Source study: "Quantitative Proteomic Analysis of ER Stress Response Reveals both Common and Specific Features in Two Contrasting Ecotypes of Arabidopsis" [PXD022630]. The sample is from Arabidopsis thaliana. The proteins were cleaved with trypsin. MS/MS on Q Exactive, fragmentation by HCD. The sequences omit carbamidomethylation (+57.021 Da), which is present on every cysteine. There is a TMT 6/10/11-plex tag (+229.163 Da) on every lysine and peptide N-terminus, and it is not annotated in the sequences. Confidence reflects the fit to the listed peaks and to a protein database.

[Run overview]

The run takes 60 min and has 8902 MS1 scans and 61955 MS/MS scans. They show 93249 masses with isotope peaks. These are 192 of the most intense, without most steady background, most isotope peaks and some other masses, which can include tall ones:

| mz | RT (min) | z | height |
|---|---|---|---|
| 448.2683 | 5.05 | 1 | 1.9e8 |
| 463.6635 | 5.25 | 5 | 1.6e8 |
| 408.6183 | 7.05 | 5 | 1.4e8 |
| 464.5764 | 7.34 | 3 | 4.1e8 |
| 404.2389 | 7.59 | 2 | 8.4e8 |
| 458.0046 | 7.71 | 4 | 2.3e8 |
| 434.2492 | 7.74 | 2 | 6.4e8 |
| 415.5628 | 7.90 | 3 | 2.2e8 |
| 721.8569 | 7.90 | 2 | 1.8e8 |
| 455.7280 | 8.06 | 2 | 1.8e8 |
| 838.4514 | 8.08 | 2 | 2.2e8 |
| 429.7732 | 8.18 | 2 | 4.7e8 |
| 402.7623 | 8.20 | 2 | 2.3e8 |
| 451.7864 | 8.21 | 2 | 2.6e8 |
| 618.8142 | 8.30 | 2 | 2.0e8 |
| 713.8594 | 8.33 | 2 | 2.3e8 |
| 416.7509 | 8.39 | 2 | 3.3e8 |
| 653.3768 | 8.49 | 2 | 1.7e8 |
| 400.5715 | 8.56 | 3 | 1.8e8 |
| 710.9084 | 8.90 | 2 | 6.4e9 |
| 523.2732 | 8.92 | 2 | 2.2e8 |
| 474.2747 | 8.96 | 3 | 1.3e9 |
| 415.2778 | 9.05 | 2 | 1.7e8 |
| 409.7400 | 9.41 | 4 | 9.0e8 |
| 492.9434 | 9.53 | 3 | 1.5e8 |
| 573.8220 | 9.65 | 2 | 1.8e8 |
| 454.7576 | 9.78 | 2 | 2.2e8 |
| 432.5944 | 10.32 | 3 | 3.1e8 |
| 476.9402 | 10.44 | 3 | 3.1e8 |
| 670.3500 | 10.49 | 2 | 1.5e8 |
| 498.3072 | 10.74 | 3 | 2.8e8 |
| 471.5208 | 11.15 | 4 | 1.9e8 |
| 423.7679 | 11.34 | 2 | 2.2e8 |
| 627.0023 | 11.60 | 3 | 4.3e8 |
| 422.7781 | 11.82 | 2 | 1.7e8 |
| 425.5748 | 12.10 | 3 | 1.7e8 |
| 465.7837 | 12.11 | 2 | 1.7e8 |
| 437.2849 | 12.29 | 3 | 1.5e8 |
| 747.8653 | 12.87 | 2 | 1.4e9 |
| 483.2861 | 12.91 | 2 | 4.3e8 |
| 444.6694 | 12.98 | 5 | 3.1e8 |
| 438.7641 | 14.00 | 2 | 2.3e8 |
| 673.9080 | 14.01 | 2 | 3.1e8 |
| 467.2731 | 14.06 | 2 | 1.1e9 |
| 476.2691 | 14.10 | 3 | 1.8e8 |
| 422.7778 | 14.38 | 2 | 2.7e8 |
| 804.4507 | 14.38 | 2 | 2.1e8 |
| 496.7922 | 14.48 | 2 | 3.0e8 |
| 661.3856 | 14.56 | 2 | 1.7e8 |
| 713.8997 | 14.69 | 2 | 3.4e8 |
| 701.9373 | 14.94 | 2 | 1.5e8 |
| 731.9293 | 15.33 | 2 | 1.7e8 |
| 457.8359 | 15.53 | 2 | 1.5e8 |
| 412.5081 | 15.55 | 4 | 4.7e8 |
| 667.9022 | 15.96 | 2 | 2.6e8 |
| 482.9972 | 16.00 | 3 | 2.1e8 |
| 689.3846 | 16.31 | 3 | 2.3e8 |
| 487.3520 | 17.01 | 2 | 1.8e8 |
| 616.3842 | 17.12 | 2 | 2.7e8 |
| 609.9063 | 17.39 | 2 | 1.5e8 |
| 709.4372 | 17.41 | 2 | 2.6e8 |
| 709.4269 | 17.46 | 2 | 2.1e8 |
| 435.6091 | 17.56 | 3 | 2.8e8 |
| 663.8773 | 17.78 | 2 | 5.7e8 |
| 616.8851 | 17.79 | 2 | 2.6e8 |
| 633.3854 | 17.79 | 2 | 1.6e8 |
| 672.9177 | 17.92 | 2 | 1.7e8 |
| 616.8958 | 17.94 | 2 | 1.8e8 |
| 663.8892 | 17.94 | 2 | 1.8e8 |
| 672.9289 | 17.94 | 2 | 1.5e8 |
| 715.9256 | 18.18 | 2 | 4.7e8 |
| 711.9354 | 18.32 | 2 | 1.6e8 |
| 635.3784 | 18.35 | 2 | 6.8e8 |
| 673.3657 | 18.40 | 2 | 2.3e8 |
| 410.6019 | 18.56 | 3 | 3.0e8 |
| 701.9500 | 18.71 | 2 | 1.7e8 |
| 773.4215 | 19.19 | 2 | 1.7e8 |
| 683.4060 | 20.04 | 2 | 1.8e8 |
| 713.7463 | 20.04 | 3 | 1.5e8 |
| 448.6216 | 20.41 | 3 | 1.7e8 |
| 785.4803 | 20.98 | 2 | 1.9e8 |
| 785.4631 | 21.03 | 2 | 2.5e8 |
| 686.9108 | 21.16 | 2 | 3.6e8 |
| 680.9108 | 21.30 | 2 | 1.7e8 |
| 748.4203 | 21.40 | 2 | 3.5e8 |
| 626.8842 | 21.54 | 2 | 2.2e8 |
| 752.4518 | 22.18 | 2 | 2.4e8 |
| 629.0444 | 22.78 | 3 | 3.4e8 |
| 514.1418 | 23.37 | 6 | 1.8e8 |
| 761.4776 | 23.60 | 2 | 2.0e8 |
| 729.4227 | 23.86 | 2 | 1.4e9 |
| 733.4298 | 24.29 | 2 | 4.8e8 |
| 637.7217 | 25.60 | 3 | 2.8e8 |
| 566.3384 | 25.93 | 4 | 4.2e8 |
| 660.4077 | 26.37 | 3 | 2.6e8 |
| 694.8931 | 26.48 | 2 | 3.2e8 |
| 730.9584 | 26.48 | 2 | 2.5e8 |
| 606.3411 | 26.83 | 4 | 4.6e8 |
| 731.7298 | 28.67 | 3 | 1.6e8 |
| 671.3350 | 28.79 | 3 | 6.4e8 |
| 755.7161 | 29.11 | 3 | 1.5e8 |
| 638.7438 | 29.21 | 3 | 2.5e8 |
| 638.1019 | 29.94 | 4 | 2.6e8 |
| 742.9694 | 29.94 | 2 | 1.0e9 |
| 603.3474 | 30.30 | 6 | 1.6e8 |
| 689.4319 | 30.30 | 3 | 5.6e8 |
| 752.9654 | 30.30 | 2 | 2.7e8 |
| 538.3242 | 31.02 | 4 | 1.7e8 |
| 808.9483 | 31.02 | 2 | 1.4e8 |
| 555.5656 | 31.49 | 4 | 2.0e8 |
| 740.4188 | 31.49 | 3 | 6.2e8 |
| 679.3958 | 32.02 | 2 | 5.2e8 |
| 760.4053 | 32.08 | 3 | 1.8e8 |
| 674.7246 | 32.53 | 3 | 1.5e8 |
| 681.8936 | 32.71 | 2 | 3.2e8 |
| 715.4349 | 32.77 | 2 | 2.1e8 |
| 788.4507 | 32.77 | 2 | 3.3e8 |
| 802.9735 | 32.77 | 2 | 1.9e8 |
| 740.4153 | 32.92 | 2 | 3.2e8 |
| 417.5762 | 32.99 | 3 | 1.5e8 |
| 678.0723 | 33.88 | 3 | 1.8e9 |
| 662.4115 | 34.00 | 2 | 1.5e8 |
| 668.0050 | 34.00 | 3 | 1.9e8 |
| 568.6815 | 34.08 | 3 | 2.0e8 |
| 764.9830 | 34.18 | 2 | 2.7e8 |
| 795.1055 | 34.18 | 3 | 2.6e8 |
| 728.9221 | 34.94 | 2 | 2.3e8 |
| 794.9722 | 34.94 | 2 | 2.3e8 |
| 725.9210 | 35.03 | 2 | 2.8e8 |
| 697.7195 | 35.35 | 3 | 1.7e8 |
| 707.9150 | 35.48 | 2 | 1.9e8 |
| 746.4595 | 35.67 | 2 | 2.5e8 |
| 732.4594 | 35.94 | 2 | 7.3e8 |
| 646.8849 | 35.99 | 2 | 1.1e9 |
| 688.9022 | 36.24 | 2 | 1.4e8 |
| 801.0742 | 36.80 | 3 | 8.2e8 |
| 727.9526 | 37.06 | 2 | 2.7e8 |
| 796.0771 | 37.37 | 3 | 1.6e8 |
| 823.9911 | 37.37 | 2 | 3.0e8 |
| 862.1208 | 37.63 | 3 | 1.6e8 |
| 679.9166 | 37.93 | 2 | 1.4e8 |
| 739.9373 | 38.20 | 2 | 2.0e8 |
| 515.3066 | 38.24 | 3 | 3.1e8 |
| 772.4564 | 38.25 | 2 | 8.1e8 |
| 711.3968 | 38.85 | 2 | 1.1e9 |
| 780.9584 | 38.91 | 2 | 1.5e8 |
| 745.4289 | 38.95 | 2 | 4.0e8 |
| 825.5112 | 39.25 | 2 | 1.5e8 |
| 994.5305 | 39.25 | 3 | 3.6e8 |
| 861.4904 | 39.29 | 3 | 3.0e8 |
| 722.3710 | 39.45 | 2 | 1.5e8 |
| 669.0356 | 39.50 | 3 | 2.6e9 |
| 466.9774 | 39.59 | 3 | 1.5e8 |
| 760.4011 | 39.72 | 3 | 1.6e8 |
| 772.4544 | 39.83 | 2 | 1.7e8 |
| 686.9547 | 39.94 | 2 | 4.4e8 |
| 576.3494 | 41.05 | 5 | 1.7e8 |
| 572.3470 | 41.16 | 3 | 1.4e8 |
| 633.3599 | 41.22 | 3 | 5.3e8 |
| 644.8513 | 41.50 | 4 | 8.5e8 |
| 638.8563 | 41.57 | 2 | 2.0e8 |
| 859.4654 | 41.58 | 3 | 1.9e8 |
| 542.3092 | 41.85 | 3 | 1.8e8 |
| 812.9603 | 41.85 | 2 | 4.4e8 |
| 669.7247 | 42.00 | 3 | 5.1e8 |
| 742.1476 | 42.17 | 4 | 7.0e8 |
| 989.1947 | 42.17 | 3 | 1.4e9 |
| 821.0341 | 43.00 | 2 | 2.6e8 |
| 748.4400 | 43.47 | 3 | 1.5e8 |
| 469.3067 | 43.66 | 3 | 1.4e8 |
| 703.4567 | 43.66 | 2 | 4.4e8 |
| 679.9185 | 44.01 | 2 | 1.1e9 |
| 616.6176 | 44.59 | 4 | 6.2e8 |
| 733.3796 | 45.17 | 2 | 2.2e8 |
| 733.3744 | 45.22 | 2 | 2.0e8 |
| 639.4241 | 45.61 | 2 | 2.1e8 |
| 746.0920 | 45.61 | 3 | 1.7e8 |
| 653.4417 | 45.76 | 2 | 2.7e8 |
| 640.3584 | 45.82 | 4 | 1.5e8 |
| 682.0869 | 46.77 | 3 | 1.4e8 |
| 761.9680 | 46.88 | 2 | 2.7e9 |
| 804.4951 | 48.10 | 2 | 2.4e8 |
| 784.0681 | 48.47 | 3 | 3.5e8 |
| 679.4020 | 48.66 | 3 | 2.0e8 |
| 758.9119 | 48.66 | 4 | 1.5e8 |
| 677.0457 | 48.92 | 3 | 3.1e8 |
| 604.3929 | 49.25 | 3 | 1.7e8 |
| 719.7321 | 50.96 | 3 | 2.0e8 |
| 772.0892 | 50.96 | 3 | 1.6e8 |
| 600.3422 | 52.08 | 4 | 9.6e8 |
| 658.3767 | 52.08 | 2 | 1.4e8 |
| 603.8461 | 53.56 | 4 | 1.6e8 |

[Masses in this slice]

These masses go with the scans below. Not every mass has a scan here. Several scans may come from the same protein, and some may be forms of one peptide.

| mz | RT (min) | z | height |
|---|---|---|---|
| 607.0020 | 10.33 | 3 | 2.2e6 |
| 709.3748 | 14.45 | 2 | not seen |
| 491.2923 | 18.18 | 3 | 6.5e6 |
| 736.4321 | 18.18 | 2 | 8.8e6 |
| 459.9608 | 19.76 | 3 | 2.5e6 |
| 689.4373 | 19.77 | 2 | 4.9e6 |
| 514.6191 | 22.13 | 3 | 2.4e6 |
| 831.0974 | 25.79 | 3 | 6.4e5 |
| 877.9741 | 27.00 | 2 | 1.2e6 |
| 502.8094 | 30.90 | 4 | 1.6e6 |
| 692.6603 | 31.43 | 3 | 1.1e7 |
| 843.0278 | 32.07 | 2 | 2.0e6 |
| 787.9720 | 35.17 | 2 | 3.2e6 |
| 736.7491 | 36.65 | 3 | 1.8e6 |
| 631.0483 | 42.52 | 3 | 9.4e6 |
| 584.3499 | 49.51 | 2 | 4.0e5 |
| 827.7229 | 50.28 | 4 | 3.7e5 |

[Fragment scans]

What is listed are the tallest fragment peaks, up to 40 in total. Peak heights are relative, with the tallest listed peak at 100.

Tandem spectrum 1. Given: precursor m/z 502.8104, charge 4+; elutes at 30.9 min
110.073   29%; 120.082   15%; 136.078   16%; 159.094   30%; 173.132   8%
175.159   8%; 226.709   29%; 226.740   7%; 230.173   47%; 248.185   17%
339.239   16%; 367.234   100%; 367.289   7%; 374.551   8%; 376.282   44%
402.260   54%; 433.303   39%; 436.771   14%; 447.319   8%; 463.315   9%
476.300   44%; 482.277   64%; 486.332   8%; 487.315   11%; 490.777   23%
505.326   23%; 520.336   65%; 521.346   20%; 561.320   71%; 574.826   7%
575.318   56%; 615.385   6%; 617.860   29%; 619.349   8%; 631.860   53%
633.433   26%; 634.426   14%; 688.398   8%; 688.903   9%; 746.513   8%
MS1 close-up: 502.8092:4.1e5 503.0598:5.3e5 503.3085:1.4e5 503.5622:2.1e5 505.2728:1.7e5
Interpretation: TKDCWLIISGK
Match confidence: 0.99
From: Cytochrome b5 isoform E (CYTB5-E, Q42342)
Assigned peaks: W immonium at 159.094, whole tag at 230.173, y1 at 376.282, b3(2+) at 402.260, y2 at 433.303, b4(2+) at 482.277, y3 at 520.336, y3+i at 521.346, b5(2+) at 575.318, b6(2+) at 631.860, b7(2+) at 688.398, b7(2+)+i at 688.903, y5 at 746.513

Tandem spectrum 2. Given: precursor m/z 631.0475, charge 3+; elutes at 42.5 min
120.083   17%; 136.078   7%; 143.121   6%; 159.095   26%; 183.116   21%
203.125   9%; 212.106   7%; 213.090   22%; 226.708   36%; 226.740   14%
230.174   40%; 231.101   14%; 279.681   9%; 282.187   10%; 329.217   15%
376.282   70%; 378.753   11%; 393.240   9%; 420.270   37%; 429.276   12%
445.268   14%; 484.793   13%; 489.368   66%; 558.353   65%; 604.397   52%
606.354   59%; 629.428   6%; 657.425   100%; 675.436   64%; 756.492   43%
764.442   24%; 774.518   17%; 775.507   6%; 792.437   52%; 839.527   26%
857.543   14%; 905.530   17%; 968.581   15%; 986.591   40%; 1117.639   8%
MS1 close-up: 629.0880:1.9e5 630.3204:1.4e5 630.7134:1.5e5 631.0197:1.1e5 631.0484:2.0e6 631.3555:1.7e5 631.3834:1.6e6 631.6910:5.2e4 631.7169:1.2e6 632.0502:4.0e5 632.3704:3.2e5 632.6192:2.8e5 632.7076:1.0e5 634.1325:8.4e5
Interpretation: NTLVVTEMVADIK
Match confidence: 0.99
From: Protein TIC110, chloroplastic (TIC110, Q8LPR9)
Assigned peaks: internal TE-18 at 213.090, whole tag at 230.174, internal TE at 231.101, y4-18(2+) at 329.217, y1 at 376.282, y5-18(2+) at 378.753, b2 at 445.268, y2 at 489.368, b3 at 558.353, y3 at 604.397, a4 at 629.428, b4 at 657.425, y4 at 675.436, b5 at 756.492, b6-18 at 839.527, b6 at 857.543, b7-18 at 968.581, b7 at 986.591, b8 at 1117.639

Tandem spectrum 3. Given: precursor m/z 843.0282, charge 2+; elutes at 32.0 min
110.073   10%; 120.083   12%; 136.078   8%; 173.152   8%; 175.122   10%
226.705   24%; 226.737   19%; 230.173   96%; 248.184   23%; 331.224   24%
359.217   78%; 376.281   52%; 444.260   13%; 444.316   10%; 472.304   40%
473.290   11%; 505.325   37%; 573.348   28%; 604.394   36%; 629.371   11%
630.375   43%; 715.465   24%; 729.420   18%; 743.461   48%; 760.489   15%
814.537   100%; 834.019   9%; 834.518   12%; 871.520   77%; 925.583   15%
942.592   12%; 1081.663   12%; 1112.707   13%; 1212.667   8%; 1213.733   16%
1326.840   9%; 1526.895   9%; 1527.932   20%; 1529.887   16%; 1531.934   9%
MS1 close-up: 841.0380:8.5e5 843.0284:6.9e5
Interpretation: ELTGLQPIVEK
Match confidence: 0.99
From: Protein TIC110, chloroplastic (TIC110, Q8LPR9)
Assigned peaks: whole tag at 230.173, a1 at 331.224, b1 at 359.217, y1 at 376.281, b2 at 472.304, y2 at 505.325, b3 at 573.348, y3 at 604.394, b4 at 630.375, a5 at 715.465, b5 at 743.461, y5 at 814.537, precursor-18(2+) at 834.019, precursor-17(2+) at 834.518, b6 at 871.520, y6 at 942.592, b8 at 1081.663, y8 at 1112.707, y10 at 1326.840

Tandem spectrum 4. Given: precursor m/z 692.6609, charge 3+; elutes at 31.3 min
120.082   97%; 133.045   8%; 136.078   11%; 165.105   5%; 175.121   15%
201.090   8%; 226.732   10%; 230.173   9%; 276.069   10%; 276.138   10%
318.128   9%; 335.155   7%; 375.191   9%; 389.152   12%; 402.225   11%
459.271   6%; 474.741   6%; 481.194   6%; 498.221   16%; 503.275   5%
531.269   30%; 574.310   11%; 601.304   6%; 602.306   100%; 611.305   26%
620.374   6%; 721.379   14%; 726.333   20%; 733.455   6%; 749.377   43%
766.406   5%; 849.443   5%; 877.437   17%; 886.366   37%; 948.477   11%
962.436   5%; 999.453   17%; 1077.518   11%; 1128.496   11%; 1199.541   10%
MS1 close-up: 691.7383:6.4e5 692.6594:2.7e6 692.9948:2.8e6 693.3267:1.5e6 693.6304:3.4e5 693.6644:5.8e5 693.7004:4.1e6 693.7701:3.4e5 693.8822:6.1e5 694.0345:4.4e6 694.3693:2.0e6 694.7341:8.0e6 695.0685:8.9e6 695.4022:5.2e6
Interpretation: GDEAFQAEICDIYCR
Match confidence: 0.99
From: Protein TIC110, chloroplastic (TIC110, Q8LPR9)
Assigned peaks: F immonium at 120.082, C(cam) immonium at 133.045, Y immonium at 136.078, y1 at 175.121, internal EA at 201.090, whole tag at 230.173, internal CD at 276.069, internal FQ at 276.138, y2-17 at 318.128, y2 at 335.155, internal ICD at 389.152, b2 at 402.225, y3-17 at 481.194, y3 at 498.221, a3 at 503.275, b3 at 531.269, a4 at 574.310, b4 at 602.306, y4 at 611.305, a5 at 721.379, y5 at 726.333, b5 at 749.377, a6 at 849.443, b6 at 877.437, y6 at 886.366, b7 at 948.477, y7 at 999.453, b8 at 1077.518, y8 at 1128.496, y9 at 1199.541

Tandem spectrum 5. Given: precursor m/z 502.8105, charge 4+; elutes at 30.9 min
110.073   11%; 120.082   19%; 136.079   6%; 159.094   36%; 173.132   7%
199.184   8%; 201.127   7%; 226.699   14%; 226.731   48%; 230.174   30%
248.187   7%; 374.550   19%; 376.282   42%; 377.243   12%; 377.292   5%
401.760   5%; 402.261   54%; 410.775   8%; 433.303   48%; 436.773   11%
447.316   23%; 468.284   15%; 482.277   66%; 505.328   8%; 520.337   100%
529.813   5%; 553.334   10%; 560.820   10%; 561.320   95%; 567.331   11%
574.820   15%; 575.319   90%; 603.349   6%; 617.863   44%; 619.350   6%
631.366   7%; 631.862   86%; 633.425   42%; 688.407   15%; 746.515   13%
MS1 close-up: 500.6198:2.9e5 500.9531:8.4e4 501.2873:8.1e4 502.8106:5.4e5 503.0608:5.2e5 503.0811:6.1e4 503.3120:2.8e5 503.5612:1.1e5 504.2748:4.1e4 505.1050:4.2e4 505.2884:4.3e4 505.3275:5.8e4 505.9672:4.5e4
The same precursor as scan 1 and at about the same time. The peaks in common include scan 1's b4(2+), b5(2+), b6(2+), b7(2+), y1, y2, y3 and y5.
Interpretation: TKDCWLIISGK
Match confidence: 0.99
From: Cytochrome b5 isoform E (CYTB5-E, Q42342)
Assigned peaks: W immonium at 159.094, internal IS-28 at 173.132, internal IS at 201.127, whole tag at 230.174, y1 at 376.282, b3(2+) at 402.261, y2 at 433.303, b4(2+) at 482.277, y3 at 520.337, b5(2+) at 575.319, b6(2+) at 631.862, y4 at 633.425, b7(2+) at 688.407, y5 at 746.515

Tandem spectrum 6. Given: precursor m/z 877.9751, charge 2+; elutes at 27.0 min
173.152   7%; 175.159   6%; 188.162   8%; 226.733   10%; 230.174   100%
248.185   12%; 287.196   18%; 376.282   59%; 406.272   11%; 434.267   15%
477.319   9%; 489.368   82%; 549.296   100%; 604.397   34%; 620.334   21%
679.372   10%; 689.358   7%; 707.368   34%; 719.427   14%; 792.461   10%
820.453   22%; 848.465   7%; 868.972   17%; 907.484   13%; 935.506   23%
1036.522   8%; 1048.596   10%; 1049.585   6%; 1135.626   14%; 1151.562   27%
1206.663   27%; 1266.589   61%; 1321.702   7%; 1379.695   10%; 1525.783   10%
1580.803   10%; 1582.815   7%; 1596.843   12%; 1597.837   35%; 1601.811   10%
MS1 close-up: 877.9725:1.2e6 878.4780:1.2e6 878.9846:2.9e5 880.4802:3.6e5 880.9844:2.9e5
Interpretation: GFDASLSEDDIK
Match confidence: 0.99
From: Nucleolin 1 (NUCL1, Q9FVQ1)
Assigned peaks: whole tag at 230.174, b1 at 287.196, y1 at 376.282, a2 at 406.272, b2 at 434.267, y2 at 489.368, b3 at 549.296, y3 at 604.397, b4 at 620.334, a5 at 679.372, b5-18 at 689.358, b5 at 707.368, y4 at 719.427, a6 at 792.461, b6 at 820.453, y5 at 848.465, precursor-18(2+) at 868.972, b7 at 907.484, y6 at 935.506, b8 at 1036.522, y7 at 1048.596, y7+i at 1049.585, y8 at 1135.626, b9 at 1151.562, y9 at 1206.663, b10 at 1266.589, y10 at 1321.702

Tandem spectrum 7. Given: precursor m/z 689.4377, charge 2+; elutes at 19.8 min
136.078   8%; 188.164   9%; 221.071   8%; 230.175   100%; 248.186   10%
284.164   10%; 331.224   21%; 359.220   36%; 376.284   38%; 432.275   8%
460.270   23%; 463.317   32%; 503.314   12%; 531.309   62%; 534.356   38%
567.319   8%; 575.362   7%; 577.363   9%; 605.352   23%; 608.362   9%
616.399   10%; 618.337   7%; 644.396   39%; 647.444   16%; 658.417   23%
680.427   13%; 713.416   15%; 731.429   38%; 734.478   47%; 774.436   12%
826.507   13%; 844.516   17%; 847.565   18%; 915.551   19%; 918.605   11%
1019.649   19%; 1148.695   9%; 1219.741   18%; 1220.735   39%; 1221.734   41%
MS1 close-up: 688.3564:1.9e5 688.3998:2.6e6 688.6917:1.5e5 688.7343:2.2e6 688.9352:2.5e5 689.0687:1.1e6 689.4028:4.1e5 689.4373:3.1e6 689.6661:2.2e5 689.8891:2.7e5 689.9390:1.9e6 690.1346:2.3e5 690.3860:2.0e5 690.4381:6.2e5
Interpretation: ETAISIASK
Match confidence: 0.99
From: a variant or close relative of Protein TIC110, chloroplastic (TIC110, Q8LPR9)
Assigned peaks: whole tag at 230.175, a1 at 331.224, b1 at 359.220, y1 at 376.284, a2 at 432.275, b2 at 460.270, y2 at 463.317, a3 at 503.314, b3 at 531.309, y3 at 534.356, a4 at 616.399, b4 at 644.396, y4 at 647.444, precursor-18(2+) at 680.427, b5-18 at 713.416, b5 at 731.429, y5 at 734.478, b6-18 at 826.507, b6 at 844.516, y6 at 847.565, b7 at 915.551, y7 at 918.605, y8 at 1019.649

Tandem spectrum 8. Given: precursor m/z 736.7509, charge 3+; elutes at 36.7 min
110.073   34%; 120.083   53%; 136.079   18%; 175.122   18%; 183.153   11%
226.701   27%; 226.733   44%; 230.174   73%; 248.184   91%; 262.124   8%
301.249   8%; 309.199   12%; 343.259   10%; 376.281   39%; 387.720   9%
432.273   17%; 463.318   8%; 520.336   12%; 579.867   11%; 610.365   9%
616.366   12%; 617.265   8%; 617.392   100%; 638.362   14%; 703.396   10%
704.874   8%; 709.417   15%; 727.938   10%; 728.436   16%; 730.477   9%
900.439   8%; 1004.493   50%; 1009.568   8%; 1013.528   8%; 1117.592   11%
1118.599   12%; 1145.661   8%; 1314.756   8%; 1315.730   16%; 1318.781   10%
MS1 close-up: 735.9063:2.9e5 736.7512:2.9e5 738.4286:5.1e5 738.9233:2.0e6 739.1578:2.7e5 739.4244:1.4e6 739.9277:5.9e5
Interpretation: TTPSSADDLFGGVIPGSK selected as M+1
Match confidence: 0.99
From: J domain-containing protein (At1g21660, A0A178W8I1)
Assigned peaks: F immonium at 120.083, whole tag at 230.174, internal FGG at 262.124, y4(2+) at 309.199, y1 at 376.281, b2 at 432.273, y2 at 463.318, y3 at 520.336, b4 at 616.366, y4 at 617.392, b5 at 703.396, y5 at 730.477, b8 at 1004.493, b9 at 1117.592, b9+i at 1118.599, y11 at 1318.781

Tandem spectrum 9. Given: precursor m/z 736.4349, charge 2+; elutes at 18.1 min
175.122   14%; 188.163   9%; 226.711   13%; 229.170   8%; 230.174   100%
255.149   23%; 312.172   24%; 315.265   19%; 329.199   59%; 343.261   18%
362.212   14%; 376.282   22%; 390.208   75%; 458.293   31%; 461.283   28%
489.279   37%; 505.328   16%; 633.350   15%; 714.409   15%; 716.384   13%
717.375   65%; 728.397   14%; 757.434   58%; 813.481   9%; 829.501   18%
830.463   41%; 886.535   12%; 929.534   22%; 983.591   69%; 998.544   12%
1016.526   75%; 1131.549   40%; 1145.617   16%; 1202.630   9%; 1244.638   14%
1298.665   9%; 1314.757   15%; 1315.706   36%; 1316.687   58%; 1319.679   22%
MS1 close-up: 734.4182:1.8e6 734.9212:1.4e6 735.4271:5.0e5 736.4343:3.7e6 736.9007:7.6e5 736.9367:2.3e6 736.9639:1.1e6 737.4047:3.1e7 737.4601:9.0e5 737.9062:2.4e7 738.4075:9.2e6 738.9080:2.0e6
Interpretation: CVPGPNIEK
Match confidence: 0.99
From: Putative elongation factor TypA-like SVR3, chloroplastic (SVR3, F4K410)
Assigned peaks: whole tag at 230.174, a1 at 362.212, y1 at 376.282, b1 at 390.208, a2 at 461.283, b2 at 489.279, y2 at 505.328, y6 at 886.535, y7 at 983.591
Probably mixed in: IDGSDIVSEGPR, 2+, precursor 737.40. Ions: y1 at 175.122, y3 at 329.199, b2 at 458.293, b5 at 717.375, y7 at 757.434, b6 at 830.463, b7 at 929.534, y10 at 1016.526, y11 at 1131.549, b9 at 1145.617, b10 at 1202.630

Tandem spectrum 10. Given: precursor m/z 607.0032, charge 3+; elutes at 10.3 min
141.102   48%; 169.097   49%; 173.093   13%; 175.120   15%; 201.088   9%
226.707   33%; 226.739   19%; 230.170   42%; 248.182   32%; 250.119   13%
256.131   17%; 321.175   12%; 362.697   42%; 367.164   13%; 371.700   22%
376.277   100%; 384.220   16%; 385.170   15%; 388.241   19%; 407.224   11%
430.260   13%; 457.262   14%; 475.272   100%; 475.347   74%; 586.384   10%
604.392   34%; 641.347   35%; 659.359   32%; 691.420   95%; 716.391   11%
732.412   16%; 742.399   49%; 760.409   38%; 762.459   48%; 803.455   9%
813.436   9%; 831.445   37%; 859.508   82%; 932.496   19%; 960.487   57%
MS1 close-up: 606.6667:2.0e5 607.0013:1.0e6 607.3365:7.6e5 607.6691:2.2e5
Interpretation: SASPSTAEPASEVK
Match confidence: 0.90
From: Putative elongation factor TypA-like SVR3, chloroplastic (SVR3, F4K410)
Assigned peaks: internal PA-28 at 141.102, internal PA at 169.097, internal TA at 173.093, internal AE at 201.088, whole tag at 230.170, internal ASP at 256.131, y1 at 376.277, internal EPAS at 385.170, b2 at 388.241, y6(2+) at 430.260, b3-18 at 457.262, b3 at 475.272, y2 at 475.347, y3-18 at 586.384, y3 at 604.392, b5-18 at 641.347, b5 at 659.359, y4 at 691.420, y12(2+) at 716.391, a6 at 732.412, b6-18 at 742.399, b6 at 760.409, y5 at 762.459, a7 at 803.455, b7-18 at 813.436, b7 at 831.445, y6 at 859.508, a8 at 932.496, b8 at 960.487

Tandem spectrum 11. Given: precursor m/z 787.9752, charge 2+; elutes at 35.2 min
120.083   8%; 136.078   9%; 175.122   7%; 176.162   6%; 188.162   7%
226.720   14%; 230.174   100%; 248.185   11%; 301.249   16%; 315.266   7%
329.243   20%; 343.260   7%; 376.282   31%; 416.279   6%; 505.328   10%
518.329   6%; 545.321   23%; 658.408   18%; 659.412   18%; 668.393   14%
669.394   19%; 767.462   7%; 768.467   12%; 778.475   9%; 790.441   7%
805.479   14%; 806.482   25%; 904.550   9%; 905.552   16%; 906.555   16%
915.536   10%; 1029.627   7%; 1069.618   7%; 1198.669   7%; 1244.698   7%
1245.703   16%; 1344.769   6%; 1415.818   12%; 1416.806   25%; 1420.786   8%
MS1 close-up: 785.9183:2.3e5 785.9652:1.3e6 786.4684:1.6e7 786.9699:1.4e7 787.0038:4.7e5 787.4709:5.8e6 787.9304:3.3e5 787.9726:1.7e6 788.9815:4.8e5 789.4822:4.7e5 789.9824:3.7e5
Interpretation: VSELFVYEK selected as M+3
Match confidence: 0.99
From: Putative elongation factor TypA-like SVR3, chloroplastic (SVR3, F4K410)
Assigned peaks: F immonium at 120.083, Y immonium at 136.078, whole tag at 230.174, a1 at 301.249, b1 at 329.243, y1 at 376.282, b2 at 416.279, y2 at 505.328, b3 at 545.321, b4 at 658.408, b4+i at 659.412, y3 at 668.393, y3+i at 669.394, y4 at 767.462, y4+i at 768.467, b5 at 805.479, b5+i at 806.482, b6 at 904.550, b6+i at 905.552, b6+2i at 906.555

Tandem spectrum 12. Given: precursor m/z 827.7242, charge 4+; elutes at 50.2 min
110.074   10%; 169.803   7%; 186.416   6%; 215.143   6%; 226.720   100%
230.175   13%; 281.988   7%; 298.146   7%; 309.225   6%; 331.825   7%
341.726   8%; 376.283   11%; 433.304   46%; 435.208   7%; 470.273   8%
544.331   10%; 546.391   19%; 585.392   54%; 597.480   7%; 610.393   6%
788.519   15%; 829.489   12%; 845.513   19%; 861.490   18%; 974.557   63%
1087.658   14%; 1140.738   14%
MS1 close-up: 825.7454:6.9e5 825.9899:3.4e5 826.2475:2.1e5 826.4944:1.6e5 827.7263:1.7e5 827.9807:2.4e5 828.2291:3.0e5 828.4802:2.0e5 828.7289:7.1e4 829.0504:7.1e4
Interpretation: LLEPYEIATVEVPEAHM(ox)GPVVELLGK
Match confidence: 0.90
From: Putative elongation factor TypA-like SVR3, chloroplastic (SVR3, F4K410)
Assigned peaks: H immonium at 110.074, whole tag at 230.175, internal PEA at 298.146, y1 at 376.283, y2 at 433.304, internal PEAH at 435.208, y3 at 546.391, b3 at 585.392, y5 at 788.519, y14-64(2+) at 829.489, b5 at 845.513, y14(2+) at 861.490, b6 at 974.557, y9 at 1140.738

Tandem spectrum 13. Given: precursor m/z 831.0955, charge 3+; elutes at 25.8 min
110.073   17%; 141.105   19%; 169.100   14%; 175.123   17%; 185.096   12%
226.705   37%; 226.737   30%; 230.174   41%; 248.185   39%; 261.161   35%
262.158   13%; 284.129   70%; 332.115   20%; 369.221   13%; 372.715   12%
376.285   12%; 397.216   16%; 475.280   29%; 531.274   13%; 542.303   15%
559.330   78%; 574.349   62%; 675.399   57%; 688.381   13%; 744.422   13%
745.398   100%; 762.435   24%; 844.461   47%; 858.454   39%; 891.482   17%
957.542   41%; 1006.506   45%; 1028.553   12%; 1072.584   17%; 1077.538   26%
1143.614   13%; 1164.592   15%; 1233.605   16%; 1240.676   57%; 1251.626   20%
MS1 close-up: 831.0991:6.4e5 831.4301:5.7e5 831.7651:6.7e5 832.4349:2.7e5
Interpretation: SASVTSEDASSPADLVGEPSLSR
Match confidence: 0.99
From: Serine/threonine-protein kinase VPS15 (VPS15, Q9M0E5)
Assigned peaks: internal PA-28 at 141.105, internal PA at 169.100, y1 at 175.123, internal SP at 185.096, whole tag at 230.174, y2 at 262.158, internal PAD at 284.129, internal SED at 332.115, internal PADL at 397.216, b3 at 475.280, y5-17 at 542.303, y5 at 559.330, b4 at 574.349, b5 at 675.399, y6 at 688.381, b6-18 at 744.422, y7 at 745.398, b6 at 762.435, y8 at 844.461, b7 at 891.482, y9 at 957.542, b8 at 1006.506, y10 at 1072.584, b9 at 1077.538, y11 at 1143.614, b10 at 1164.592, b11-18 at 1233.605, y12 at 1240.676, b11 at 1251.626

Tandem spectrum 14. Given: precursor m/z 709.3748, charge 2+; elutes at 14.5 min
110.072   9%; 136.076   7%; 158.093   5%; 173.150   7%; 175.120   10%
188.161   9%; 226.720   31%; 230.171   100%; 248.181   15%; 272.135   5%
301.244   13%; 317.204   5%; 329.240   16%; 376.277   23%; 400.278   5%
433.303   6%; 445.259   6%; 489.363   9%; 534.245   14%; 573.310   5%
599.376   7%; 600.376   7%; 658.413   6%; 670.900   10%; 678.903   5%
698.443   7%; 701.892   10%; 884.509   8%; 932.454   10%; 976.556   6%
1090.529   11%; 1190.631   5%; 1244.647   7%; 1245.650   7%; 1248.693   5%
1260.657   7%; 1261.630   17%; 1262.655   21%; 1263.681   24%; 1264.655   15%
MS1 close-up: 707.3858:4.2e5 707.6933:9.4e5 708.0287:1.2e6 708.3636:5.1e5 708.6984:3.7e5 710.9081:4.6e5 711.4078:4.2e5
Interpretation: VAQAVADMNNR
Match confidence: 0.90
From: J domain-containing protein (At1g21660, A0A178W8I1)
Assigned peaks: y1-17 at 158.093, y1 at 175.120, whole tag at 230.171, y2-17 at 272.135, a1 at 301.244, b1 at 329.240, b2 at 400.278, y4 at 534.245, b4 at 599.376, b5 at 698.443, b7 at 884.509

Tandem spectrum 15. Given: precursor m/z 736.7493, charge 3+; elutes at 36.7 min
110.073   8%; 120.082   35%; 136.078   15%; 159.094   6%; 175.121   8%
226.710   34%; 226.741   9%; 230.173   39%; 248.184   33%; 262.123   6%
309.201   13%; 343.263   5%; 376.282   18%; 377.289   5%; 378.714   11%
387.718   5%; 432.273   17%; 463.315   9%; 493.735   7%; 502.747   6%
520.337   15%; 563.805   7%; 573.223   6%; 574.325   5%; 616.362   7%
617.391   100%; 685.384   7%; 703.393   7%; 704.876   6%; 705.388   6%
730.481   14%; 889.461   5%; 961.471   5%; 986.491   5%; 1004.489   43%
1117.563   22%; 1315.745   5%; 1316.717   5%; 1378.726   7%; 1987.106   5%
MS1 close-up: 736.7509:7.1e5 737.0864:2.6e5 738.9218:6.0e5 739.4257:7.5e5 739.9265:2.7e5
Interpretation: TTPSSADDLFGGVIPGSK selected as M+1
Match confidence: 0.99
From: J domain-containing protein (At1g21660, A0A178W8I1)
Assigned peaks: F immonium at 120.082, whole tag at 230.173, internal FGG at 262.123, y4(2+) at 309.201, y1 at 376.282, y1+i at 377.289, b2 at 432.273, y2 at 463.315, y3 at 520.337, internal PSSADD at 573.223, b4 at 616.362, y4 at 617.391, b5-18 at 685.384, b5 at 703.393, y5 at 730.481, b7 at 889.461, b8 at 1004.489

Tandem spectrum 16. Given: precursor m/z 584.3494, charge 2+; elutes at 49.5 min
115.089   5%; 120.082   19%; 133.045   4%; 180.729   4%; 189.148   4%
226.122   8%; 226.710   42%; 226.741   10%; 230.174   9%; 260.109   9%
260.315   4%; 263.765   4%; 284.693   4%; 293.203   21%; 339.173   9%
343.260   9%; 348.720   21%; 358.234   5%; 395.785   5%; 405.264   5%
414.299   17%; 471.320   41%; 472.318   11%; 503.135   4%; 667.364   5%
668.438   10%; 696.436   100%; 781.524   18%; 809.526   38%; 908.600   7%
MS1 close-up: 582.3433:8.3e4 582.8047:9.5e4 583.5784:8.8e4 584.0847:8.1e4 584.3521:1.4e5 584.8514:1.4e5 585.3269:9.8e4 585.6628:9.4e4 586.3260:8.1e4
Interpretation: no confident match

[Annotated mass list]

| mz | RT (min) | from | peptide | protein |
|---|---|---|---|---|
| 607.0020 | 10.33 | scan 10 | SASPSTAEPASEVK | SVR3 |
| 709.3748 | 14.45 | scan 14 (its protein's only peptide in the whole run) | VAQAVADMNNR | J domain-containing protein (A0A178W8I1) (rests on one peptide) |
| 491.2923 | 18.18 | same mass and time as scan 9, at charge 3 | CVPGPNIEK | SVR3 |
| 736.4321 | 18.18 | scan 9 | CVPGPNIEK | SVR3 |
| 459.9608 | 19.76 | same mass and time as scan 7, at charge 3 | ETAISIASK | a variant or close relative of TIC110 |
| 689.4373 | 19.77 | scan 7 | ETAISIASK | a variant or close relative of TIC110 |
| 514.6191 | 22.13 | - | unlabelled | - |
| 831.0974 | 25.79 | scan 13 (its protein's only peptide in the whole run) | SASVTSEDASSPADLVGEPSLSR | VPS15 (rests on one peptide) |
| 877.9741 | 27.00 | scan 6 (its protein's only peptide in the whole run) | GFDASLSEDDIK | NUCL1 (rests on one peptide) |
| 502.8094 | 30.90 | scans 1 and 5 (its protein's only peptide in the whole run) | TKDCWLIISGK | CYTB5-E (rests on one peptide) |
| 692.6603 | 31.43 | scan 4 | GDEAFQAEICDIYCR | TIC110 |
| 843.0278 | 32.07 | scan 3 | ELTGLQPIVEK | TIC110 |
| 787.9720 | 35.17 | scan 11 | VSELFVYEK selected as M+3 | SVR3 |
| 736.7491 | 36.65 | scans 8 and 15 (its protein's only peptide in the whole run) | TTPSSADDLFGGVIPGSK selected as M+1 | J domain-containing protein (A0A178W8I1) (rests on one peptide) |
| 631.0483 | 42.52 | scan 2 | NTLVVTEMVADIK | TIC110 |
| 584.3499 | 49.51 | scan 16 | unlabelled | - |
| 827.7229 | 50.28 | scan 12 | LLEPYEIATVEVPEAHM(ox)GPVVELLGK | SVR3 |

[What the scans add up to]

- Scans 2, 3, 4 and 7: 4 peptides of Protein TIC110, chloroplastic (TIC110, Q8LPR9) or of its close relatives.
- Scans 8, 14 and 15: 2 peptides of J domain-containing protein (At1g21660, A0A178W8I1). These scans cover residues 123-140 and 400-410 of its 523 residues.
- Scans 9, 10, 11 and 12: 4 peptides of Putative elongation factor TypA-like SVR3, chloroplastic (SVR3, F4K410). These scans cover residues 59-72, 270-278, 328-336 and 473-498 of its 675 residues.